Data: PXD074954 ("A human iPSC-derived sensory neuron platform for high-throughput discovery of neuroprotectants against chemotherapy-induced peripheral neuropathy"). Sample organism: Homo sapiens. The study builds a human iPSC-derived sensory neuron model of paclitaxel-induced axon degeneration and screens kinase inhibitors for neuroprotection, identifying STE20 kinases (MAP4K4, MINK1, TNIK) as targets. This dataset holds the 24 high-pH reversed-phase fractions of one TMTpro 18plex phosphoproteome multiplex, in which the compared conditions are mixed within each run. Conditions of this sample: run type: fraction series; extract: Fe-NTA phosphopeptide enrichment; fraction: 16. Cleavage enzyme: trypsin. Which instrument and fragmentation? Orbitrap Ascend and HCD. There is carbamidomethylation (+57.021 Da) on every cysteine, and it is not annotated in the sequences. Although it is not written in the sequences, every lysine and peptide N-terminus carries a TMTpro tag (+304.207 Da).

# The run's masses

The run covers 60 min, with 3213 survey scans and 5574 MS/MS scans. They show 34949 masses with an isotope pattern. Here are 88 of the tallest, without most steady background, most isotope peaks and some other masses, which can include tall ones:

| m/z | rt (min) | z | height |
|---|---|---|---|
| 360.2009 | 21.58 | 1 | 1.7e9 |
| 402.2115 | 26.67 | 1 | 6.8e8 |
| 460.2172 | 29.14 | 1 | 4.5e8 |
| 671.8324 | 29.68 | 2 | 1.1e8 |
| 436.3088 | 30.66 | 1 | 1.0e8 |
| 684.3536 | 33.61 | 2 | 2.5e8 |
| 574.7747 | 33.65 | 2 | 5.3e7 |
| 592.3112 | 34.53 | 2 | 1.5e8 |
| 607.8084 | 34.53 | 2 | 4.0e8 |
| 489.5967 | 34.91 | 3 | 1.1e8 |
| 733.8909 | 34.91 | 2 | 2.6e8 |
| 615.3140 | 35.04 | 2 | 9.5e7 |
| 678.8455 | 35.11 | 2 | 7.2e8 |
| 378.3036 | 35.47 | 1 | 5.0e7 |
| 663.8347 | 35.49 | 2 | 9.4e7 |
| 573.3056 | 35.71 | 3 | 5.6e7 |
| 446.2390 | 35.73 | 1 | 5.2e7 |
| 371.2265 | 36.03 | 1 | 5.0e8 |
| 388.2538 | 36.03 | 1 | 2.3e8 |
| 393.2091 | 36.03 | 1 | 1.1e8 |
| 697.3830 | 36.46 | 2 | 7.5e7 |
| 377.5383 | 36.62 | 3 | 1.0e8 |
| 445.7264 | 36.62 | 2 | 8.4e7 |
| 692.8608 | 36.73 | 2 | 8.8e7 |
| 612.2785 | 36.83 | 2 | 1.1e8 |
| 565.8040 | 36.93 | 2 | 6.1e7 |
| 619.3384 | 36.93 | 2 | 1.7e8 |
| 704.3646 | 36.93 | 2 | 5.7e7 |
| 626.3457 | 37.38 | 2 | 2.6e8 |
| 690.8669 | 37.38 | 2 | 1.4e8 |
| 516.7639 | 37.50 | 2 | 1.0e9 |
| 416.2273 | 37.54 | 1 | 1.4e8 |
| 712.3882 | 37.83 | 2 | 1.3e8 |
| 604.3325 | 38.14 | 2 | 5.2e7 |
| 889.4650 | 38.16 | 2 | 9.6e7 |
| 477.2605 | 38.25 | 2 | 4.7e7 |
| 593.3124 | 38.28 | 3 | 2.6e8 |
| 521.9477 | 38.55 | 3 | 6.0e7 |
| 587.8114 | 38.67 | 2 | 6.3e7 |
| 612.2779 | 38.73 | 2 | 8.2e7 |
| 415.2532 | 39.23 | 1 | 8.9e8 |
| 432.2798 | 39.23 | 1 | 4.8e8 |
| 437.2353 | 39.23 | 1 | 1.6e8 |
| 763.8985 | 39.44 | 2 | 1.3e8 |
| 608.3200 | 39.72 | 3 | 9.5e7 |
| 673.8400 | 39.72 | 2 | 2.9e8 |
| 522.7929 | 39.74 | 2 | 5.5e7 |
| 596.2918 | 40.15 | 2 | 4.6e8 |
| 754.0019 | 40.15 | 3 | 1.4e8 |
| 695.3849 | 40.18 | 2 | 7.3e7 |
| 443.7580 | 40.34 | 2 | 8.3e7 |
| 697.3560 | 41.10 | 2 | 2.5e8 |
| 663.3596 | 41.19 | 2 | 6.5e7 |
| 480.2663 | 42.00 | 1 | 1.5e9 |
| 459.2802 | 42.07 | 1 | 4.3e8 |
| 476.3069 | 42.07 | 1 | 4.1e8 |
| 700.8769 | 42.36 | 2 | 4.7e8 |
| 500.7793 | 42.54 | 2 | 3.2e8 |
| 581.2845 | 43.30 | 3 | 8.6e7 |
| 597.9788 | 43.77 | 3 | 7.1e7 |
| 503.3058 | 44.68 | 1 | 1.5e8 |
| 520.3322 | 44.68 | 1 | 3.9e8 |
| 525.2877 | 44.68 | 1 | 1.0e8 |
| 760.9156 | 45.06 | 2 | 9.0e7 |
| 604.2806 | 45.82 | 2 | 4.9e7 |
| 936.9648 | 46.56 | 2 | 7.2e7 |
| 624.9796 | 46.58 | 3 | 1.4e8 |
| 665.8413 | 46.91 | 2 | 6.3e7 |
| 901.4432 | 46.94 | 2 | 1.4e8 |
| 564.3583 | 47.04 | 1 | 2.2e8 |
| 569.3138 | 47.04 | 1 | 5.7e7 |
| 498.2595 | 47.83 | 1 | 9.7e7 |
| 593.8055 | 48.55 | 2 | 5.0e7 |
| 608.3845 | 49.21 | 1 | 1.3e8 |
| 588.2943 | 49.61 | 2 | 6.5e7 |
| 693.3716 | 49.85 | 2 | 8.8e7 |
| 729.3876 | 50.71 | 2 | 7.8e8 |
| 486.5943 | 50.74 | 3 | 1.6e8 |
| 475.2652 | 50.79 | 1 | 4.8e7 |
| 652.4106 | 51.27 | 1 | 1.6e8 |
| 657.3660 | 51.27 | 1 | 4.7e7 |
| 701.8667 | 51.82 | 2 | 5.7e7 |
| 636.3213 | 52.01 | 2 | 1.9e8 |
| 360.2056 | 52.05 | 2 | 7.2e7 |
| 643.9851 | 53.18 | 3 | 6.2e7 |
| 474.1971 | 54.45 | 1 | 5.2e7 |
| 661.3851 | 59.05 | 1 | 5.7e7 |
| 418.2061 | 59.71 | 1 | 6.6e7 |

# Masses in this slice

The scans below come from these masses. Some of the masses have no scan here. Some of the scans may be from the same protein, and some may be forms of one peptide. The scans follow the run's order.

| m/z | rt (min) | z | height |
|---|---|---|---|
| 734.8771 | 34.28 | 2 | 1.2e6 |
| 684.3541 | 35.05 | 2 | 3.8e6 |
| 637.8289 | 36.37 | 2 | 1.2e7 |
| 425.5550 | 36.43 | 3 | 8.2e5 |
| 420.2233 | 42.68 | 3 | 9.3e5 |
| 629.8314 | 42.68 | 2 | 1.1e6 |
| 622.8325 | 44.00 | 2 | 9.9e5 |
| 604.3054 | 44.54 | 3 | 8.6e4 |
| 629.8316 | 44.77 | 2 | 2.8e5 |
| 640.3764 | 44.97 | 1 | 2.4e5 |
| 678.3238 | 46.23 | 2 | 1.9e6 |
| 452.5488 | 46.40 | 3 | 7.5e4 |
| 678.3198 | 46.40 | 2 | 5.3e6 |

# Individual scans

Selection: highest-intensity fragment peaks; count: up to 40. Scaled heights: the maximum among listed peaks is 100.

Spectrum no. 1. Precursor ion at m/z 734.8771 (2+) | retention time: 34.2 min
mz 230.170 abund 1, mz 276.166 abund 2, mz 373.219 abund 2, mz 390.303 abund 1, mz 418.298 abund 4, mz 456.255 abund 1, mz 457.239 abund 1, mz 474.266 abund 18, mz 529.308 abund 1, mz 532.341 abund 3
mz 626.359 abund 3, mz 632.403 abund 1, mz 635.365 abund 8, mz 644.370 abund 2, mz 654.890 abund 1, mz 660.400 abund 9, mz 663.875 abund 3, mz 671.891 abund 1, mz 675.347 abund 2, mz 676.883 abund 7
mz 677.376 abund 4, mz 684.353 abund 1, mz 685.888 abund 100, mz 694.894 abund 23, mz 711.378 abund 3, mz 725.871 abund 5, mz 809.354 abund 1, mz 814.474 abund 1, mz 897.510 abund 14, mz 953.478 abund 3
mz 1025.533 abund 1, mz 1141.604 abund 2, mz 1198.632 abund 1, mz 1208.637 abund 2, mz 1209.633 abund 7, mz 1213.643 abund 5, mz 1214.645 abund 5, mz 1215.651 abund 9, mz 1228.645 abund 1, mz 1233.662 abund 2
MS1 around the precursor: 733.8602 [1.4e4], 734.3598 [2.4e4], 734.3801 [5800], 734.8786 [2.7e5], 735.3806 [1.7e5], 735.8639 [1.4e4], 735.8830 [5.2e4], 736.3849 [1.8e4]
Assignment: LNQPGT(+79.97)PTRT (near certain)
Protein: Dual specificity mitogen-activated protein kinase kinase 2 (MAP2K2, P36507)
Peak annotations: 276.17 is y2, 390.30 is a1, 418.30 is b1, 456.26 is y4-H2O, 457.24 is y4-NH3, 474.27 is y4, 532.34 is b2, 626.36 is b9-H3PO4++, 632.40 is a3, 660.40 is b3, 675.35 is b9++, 685.89 is precursor-H3PO4++, 711.38 is y7-H3PO4, 725.87 is precursor-H2O++, 809.35 is y7, 814.47 is b5, 897.51 is b6-H3PO4, 953.48 is y9-H3PO4

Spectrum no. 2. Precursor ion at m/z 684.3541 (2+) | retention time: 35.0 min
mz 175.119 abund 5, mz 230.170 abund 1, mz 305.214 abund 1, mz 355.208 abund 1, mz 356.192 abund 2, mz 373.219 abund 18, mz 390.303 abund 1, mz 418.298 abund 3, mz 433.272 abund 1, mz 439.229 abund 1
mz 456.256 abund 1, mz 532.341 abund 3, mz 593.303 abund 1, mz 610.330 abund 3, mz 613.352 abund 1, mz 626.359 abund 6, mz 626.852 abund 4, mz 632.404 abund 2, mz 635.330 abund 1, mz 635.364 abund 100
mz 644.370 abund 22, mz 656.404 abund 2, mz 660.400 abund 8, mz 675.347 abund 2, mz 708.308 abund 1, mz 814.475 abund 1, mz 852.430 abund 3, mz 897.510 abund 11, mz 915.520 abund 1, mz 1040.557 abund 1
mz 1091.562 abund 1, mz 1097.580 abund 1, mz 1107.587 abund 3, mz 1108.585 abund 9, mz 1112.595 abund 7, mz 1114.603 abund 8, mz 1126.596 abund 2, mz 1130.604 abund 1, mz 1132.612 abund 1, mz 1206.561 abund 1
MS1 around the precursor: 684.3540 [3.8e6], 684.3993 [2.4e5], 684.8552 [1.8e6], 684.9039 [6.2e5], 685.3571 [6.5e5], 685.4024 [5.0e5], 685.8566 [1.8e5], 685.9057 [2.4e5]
Relative to scan 1, the neutral mass is about 101.05 Da lighter. The peaks in common include scan 1's b1, b2, b3 and b5. Shifted by that mass: scan 1's y2 to 175.12 (y1 here), y4 to 373.22 (y3 here), y7 to 708.31 (y6 here).
Assignment: LNQPGT(+79.97)PTR (near certain)
Protein: Dual specificity mitogen-activated protein kinase kinase 2 (MAP2K2, P36507)
Peak annotations: 175.12 is y1, 305.21 is cleaved tag, 355.21 is y3-H2O, 356.19 is y3-NH3, 373.22 is y3, 390.30 is a1, 418.30 is b1, 456.26 is y4-H3PO4, 532.34 is b2, 610.33 is y6-H3PO4, 632.40 is a3, 635.36 is precursor-H3PO4++, 660.40 is b3, 675.35 is precursor-H2O++, 708.31 is y6, 814.48 is b5, 852.43 is y8-H3PO4, 897.51 is b6-H3PO4

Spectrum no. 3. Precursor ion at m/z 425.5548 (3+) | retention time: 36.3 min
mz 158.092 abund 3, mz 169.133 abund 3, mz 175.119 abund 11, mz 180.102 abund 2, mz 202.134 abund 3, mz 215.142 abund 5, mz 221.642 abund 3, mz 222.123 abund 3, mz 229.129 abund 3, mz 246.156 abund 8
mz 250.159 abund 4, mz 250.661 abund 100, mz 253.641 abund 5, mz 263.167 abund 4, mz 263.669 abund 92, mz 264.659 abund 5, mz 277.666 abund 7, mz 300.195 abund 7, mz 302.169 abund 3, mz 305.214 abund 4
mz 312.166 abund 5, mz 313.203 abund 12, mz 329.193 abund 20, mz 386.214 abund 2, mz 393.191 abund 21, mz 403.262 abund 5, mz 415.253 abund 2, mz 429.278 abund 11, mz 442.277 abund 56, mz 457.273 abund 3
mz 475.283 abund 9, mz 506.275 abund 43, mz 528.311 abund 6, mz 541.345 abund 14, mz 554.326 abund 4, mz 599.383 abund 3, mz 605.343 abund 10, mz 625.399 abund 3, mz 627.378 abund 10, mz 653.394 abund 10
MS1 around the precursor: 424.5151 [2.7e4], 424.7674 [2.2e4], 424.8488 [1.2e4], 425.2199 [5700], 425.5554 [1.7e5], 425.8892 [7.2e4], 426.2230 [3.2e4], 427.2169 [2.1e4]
Assignment: TS(+79.97)PVIM(+15.99)AR (very likely) / T(+79.97)SPVIM(+15.99)AR (long shot)
Protein: Rho guanine nucleotide exchange factor 11 (ARHGEF11, O15085)
Peak annotations for the leading candidate: 158.09 is y1-NH3, 175.12 is y1, 221.64 is y4-CH4SO++, 229.13 is y2-NH3, 246.16 is y2, 253.64 is y4++, 305.21 is cleaved tag, 329.19 is y3-CH4SO, 386.21 is y7-H3PO4++, 393.19 is y3, 442.28 is y4-CH4SO, 475.28 is b2-H3PO4, 506.28 is y4, 541.35 is y5-CH4SO, 605.34 is y5

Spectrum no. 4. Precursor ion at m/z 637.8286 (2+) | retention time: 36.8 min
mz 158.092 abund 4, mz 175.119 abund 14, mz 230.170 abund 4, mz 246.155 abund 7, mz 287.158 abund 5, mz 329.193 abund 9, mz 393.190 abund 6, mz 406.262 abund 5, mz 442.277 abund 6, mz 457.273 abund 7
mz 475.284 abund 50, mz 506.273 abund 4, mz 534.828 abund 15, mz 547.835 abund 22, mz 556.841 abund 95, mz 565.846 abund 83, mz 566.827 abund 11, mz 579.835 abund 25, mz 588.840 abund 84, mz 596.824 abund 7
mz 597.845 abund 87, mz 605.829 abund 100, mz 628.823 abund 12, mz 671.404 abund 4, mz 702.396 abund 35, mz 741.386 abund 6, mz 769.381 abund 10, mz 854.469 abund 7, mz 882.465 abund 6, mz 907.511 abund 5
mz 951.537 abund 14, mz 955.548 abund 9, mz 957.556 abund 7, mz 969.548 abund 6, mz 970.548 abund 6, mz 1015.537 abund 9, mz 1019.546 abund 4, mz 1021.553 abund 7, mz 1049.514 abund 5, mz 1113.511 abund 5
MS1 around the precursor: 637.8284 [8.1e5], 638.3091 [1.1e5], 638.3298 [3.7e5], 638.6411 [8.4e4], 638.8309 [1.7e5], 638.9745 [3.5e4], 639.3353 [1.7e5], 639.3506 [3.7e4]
The same neutral mass as scan 3, in a different charge state. Shared peaks include scan 3's y1, y2, y3 and y4.
Assignment: TS(+79.97)PVIM(+15.99)AR (near certain)
Protein: Rho guanine nucleotide exchange factor 11 (ARHGEF11, O15085)
Peak annotations: 158.09 is y1-NH3, 175.12 is y1, 246.16 is y2, 329.19 is y3-CH4SO, 393.19 is y3, 406.26 is b1, 442.28 is y4-CH4SO, 475.28 is b2-H3PO4, 506.27 is y4, 588.84 is precursor-H3PO4++, 605.83 is precursor-CH4SO++, 628.82 is precursor-H2O++, 671.40 is b4-H3PO4, 702.40 is y6, 741.39 is a4, 769.38 is b4, 854.47 is a5, 882.47 is b5

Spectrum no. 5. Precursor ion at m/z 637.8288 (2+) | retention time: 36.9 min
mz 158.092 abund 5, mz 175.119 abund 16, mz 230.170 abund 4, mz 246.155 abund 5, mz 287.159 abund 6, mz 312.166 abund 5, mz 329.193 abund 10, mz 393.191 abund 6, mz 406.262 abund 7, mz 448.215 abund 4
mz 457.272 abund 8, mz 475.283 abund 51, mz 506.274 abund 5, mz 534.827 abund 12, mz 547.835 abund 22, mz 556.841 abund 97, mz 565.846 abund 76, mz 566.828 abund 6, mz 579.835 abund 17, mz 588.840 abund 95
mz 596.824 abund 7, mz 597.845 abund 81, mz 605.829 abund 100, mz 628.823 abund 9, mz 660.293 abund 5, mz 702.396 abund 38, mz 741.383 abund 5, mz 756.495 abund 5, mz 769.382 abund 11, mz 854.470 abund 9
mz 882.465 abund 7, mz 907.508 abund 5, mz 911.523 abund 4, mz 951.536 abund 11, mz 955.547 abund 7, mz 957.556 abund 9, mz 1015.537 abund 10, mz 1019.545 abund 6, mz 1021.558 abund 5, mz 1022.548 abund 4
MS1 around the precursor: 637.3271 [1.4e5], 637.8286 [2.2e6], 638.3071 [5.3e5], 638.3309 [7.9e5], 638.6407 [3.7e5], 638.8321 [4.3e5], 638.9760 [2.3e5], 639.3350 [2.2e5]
Same precursor as scan 4 and at about the same time. Shared peaks include scan 4's b1, b4, b5, y1, y2, y3, y4 and y6.
Assignment: TS(+79.97)PVIM(+15.99)AR (near certain)
Protein: Rho guanine nucleotide exchange factor 11 (ARHGEF11, O15085)
Peak annotations: 158.09 is y1-NH3, 175.12 is y1, 246.16 is y2, 329.19 is y3-CH4SO, 393.19 is y3, 406.26 is b1, 475.28 is b2-H3PO4, 506.27 is y4, 588.84 is precursor-H3PO4++, 605.83 is precursor-CH4SO++, 628.82 is precursor-H2O++, 702.40 is y6, 741.38 is a4, 769.38 is b4, 854.47 is a5, 882.47 is b5

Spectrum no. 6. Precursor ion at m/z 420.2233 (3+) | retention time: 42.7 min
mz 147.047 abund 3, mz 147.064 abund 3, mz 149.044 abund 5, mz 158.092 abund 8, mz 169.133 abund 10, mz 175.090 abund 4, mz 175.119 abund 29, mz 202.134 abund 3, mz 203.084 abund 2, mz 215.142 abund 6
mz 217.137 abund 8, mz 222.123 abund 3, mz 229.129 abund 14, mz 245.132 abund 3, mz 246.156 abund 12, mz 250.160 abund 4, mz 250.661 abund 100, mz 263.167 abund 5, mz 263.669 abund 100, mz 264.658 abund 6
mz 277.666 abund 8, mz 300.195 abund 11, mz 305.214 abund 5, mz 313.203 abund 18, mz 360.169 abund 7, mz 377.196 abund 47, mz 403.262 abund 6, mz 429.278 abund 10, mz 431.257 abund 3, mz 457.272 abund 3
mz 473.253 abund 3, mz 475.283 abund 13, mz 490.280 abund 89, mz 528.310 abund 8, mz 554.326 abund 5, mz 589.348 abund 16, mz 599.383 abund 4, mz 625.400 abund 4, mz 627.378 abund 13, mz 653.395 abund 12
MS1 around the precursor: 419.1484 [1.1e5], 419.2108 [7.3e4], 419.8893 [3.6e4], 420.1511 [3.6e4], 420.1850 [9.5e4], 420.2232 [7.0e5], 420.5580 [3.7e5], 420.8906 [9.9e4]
Relative to scan 3, this peptide measures about 15.99 Da lighter. The peaks in common include that scan's y1 and y2. Shifted by that mass: scan 3's y3 to 377.20, y4 to 490.28, y5 to 589.35.
Assignment: TS(+79.97)PVIMAR (likely) / T(+79.97)SPVIMAR (long shot)
Protein: Rho guanine nucleotide exchange factor 11 (ARHGEF11, O15085)
Peak annotations for the leading candidate: 158.09 is y1-NH3, 175.12 is y1, 229.13 is y2-NH3, 246.16 is y2, 305.21 is cleaved tag, 360.17 is y3-NH3, 377.20 is y3, 473.25 is y4-NH3, 475.28 is b2-H3PO4, 490.28 is y4, 589.35 is y5

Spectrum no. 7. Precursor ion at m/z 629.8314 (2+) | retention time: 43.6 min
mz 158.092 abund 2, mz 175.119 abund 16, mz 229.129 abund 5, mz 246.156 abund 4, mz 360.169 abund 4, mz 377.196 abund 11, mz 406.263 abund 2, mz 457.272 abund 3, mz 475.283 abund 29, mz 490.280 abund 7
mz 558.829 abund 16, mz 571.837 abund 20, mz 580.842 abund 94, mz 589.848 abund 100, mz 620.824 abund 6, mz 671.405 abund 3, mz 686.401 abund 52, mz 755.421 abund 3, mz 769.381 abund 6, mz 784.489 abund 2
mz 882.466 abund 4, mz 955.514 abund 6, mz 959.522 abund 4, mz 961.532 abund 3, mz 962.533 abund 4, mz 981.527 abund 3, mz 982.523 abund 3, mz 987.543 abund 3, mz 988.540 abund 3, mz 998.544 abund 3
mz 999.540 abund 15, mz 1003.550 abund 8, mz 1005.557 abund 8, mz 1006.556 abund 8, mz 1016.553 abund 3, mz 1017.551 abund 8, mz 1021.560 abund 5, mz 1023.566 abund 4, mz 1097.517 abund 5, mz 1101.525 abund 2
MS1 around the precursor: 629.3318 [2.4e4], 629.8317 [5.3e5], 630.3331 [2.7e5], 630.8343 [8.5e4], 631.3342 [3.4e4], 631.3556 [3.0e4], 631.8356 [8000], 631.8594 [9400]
Relative to scan 3, the neutral mass is about 15.99 Da lighter. Recurring here: scan 3's y1 and y2. Shifted by that mass: scan 3's y3 to 377.20, y4 to 490.28.
Assignment: TS(+79.97)PVIMAR (near certain)
Protein: Rho guanine nucleotide exchange factor 11 (ARHGEF11, O15085)
Peak annotations: 158.09 is y1-NH3, 175.12 is y1, 229.13 is y2-NH3, 246.16 is y2, 360.17 is y3-NH3, 377.20 is y3, 406.26 is b1, 475.28 is b2-H3PO4, 490.28 is y4, 580.84 is precursor-H3PO4++, 620.82 is precursor-H2O++, 671.41 is b4-H3PO4, 686.40 is y6, 755.42 is y7-H3PO4, 769.38 is b4, 784.49 is b5-H3PO4, 882.47 is b5

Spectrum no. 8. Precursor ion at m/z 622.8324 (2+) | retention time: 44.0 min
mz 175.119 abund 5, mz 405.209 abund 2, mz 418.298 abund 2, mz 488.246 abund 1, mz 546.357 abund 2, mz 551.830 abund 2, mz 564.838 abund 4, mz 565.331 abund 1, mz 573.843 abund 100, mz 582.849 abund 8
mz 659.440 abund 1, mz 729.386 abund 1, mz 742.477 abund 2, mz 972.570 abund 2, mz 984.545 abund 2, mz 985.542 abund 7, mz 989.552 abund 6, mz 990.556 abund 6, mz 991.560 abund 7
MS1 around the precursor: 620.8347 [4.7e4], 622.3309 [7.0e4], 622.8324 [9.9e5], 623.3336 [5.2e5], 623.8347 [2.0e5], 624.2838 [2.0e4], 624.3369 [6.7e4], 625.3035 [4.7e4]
Assignment: LQLT(+79.97)TER (near certain)
Protein: Cullin-5 (CUL5, Q93034)
Peak annotations: 175.12 is y1, 405.21 is y3, 418.30 is b1, 488.25 is y4-H3PO4, 546.36 is b2, 573.84 is precursor-H3PO4++, 659.44 is b3, 729.39 is y6-H3PO4, 742.48 is b4-H3PO4, 972.57 is b6-H3PO4

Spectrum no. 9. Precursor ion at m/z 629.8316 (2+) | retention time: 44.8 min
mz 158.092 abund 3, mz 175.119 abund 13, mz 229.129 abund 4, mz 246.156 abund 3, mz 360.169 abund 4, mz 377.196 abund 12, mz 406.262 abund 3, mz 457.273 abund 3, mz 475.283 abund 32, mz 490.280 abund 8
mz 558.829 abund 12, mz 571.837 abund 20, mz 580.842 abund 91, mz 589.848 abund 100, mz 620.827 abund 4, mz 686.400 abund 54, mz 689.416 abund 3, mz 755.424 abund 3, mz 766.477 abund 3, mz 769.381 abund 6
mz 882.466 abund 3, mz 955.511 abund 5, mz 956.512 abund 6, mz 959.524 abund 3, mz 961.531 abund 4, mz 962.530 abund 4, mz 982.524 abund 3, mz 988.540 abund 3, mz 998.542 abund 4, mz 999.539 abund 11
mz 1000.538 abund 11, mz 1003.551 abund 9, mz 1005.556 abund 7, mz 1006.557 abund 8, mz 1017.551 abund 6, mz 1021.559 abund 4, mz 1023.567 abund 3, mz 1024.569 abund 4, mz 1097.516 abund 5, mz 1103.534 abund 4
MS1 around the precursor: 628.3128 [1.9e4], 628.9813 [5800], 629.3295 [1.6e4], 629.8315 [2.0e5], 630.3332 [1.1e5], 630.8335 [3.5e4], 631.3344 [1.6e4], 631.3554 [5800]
The same precursor as scan 7. Recurring here: that scan's b1, b4, b5, y1, y2, y3, y4 and y6.
Assignment: TS(+79.97)PVIMAR (near certain)
Protein: Rho guanine nucleotide exchange factor 11 (ARHGEF11, O15085)
Peak annotations: 158.09 is y1-NH3, 175.12 is y1, 229.13 is y2-NH3, 246.16 is y2, 360.17 is y3-NH3, 377.20 is y3, 406.26 is b1, 475.28 is b2-H3PO4, 490.28 is y4, 580.84 is precursor-H3PO4++, 620.83 is precursor-H2O++, 686.40 is y6, 755.42 is y7-H3PO4, 769.38 is b4, 882.47 is b5

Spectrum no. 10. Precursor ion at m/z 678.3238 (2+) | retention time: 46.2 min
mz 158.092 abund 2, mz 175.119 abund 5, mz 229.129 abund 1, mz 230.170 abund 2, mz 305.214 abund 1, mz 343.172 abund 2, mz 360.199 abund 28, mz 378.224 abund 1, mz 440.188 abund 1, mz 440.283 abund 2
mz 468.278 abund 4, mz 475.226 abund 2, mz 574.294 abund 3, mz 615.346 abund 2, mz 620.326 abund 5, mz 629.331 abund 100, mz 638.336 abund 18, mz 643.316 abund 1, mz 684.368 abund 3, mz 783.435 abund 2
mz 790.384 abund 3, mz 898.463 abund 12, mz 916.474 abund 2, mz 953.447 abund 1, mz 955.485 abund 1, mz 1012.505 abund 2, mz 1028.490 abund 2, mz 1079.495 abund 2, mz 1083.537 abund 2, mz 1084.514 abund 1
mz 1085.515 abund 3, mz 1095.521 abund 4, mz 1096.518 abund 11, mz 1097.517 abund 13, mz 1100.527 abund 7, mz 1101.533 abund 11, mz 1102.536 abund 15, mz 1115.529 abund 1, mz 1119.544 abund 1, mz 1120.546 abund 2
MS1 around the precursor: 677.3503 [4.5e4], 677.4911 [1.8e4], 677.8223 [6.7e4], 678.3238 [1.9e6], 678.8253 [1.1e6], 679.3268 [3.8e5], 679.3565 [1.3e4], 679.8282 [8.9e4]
Assignment: YFS(+79.97)VDGGAR (very likely)
Protein: Isoform 2 of Voltage-dependent calcium channel beta subunit-associated regulatory protein (CBARP, Q8N350-4)
Peak annotations: 158.09 is y1-NH3, 175.12 is y1, 229.13 is y2-NH3, 305.21 is cleaved tag, 343.17 is y4-NH3, 360.20 is y4, 440.28 is a1, 468.28 is b1, 475.23 is y5, 574.29 is y6, 615.35 is b2, 629.33 is precursor-H3PO4++, 643.32 is y7-H3PO4, 684.37 is b3-H3PO4, 783.44 is b4-H3PO4, 790.38 is y8-H3PO4, 898.46 is b5-H3PO4, 955.49 is b6-H3PO4, 1012.51 is b7-H3PO4, 1083.54 is b8-H3PO4

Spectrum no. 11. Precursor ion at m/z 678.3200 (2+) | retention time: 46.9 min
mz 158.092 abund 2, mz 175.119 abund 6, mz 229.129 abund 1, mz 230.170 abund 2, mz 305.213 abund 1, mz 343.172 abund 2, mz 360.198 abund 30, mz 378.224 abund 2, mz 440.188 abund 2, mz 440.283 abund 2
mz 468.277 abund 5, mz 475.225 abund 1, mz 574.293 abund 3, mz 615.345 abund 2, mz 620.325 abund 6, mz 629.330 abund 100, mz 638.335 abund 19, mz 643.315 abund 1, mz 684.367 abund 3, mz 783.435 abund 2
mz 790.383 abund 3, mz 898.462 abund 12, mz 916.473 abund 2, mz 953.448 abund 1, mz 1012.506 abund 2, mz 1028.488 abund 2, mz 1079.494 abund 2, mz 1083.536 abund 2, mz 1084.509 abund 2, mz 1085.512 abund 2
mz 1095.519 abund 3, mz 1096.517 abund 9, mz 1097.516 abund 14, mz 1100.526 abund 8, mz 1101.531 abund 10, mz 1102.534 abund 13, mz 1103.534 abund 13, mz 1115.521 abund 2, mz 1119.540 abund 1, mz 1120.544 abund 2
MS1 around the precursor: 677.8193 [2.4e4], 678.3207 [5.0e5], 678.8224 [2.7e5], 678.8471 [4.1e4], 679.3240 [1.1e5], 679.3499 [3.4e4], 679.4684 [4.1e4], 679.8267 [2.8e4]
The same precursor as scan 10. The peaks in common include scan 10's b1, b2, y1, y4, y5 and y6.
Assignment: YFS(+79.97)VDGGAR (near certain)
Protein: Isoform 2 of Voltage-dependent calcium channel beta subunit-associated regulatory protein (CBARP, Q8N350-4)
Peak annotations: 158.09 is y1-NH3, 175.12 is y1, 229.13 is y2-NH3, 305.21 is cleaved tag, 343.17 is y4-NH3, 360.20 is y4, 440.28 is a1, 468.28 is b1, 475.23 is y5, 574.29 is y6, 615.35 is b2, 629.33 is precursor-H3PO4++, 643.32 is y7-H3PO4, 684.37 is b3-H3PO4, 783.44 is b4-H3PO4, 790.38 is y8-H3PO4, 898.46 is b5-H3PO4, 1012.51 is b7-H3PO4, 1083.54 is b8-H3PO4

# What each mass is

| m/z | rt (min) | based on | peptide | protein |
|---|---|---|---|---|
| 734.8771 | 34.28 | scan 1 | LNQPGT(+79.97)PTRT | MAP2K2 |
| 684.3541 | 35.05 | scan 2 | LNQPGT(+79.97)PTR | MAP2K2 |
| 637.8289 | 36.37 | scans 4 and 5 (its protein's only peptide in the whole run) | TS(+79.97)PVIM(+15.99)AR | ARHGEF11 (rests on one peptide) |
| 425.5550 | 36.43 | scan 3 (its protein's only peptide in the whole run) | TS(+79.97)PVIM(+15.99)AR (site uncertain) | ARHGEF11 (rests on one peptide) |
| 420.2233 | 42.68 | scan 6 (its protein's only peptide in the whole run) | TS(+79.97)PVIMAR (site uncertain) | ARHGEF11 (rests on one peptide) |
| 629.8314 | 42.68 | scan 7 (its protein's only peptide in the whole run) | TS(+79.97)PVIMAR | ARHGEF11 (rests on one peptide) |
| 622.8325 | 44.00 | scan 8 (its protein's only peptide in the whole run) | LQLT(+79.97)TER | CUL5 (rests on one peptide) |
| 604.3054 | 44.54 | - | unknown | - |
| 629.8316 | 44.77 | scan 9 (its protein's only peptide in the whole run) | TS(+79.97)PVIMAR | ARHGEF11 (rests on one peptide) |
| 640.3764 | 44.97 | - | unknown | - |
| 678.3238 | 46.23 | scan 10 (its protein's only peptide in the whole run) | YFS(+79.97)VDGGAR | CBARP (rests on one peptide) |
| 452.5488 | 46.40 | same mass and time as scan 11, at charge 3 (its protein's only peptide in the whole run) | YFS(+79.97)VDGGAR | CBARP (rests on one peptide) |
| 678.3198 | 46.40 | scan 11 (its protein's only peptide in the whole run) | YFS(+79.97)VDGGAR | CBARP (rests on one peptide) |

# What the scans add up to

- Scans 1 and 2: 2 peptides of Dual specificity mitogen-activated protein kinase kinase 2 (MAP2K2, P36507). These scans cover residues 389-398 of its 400 residues.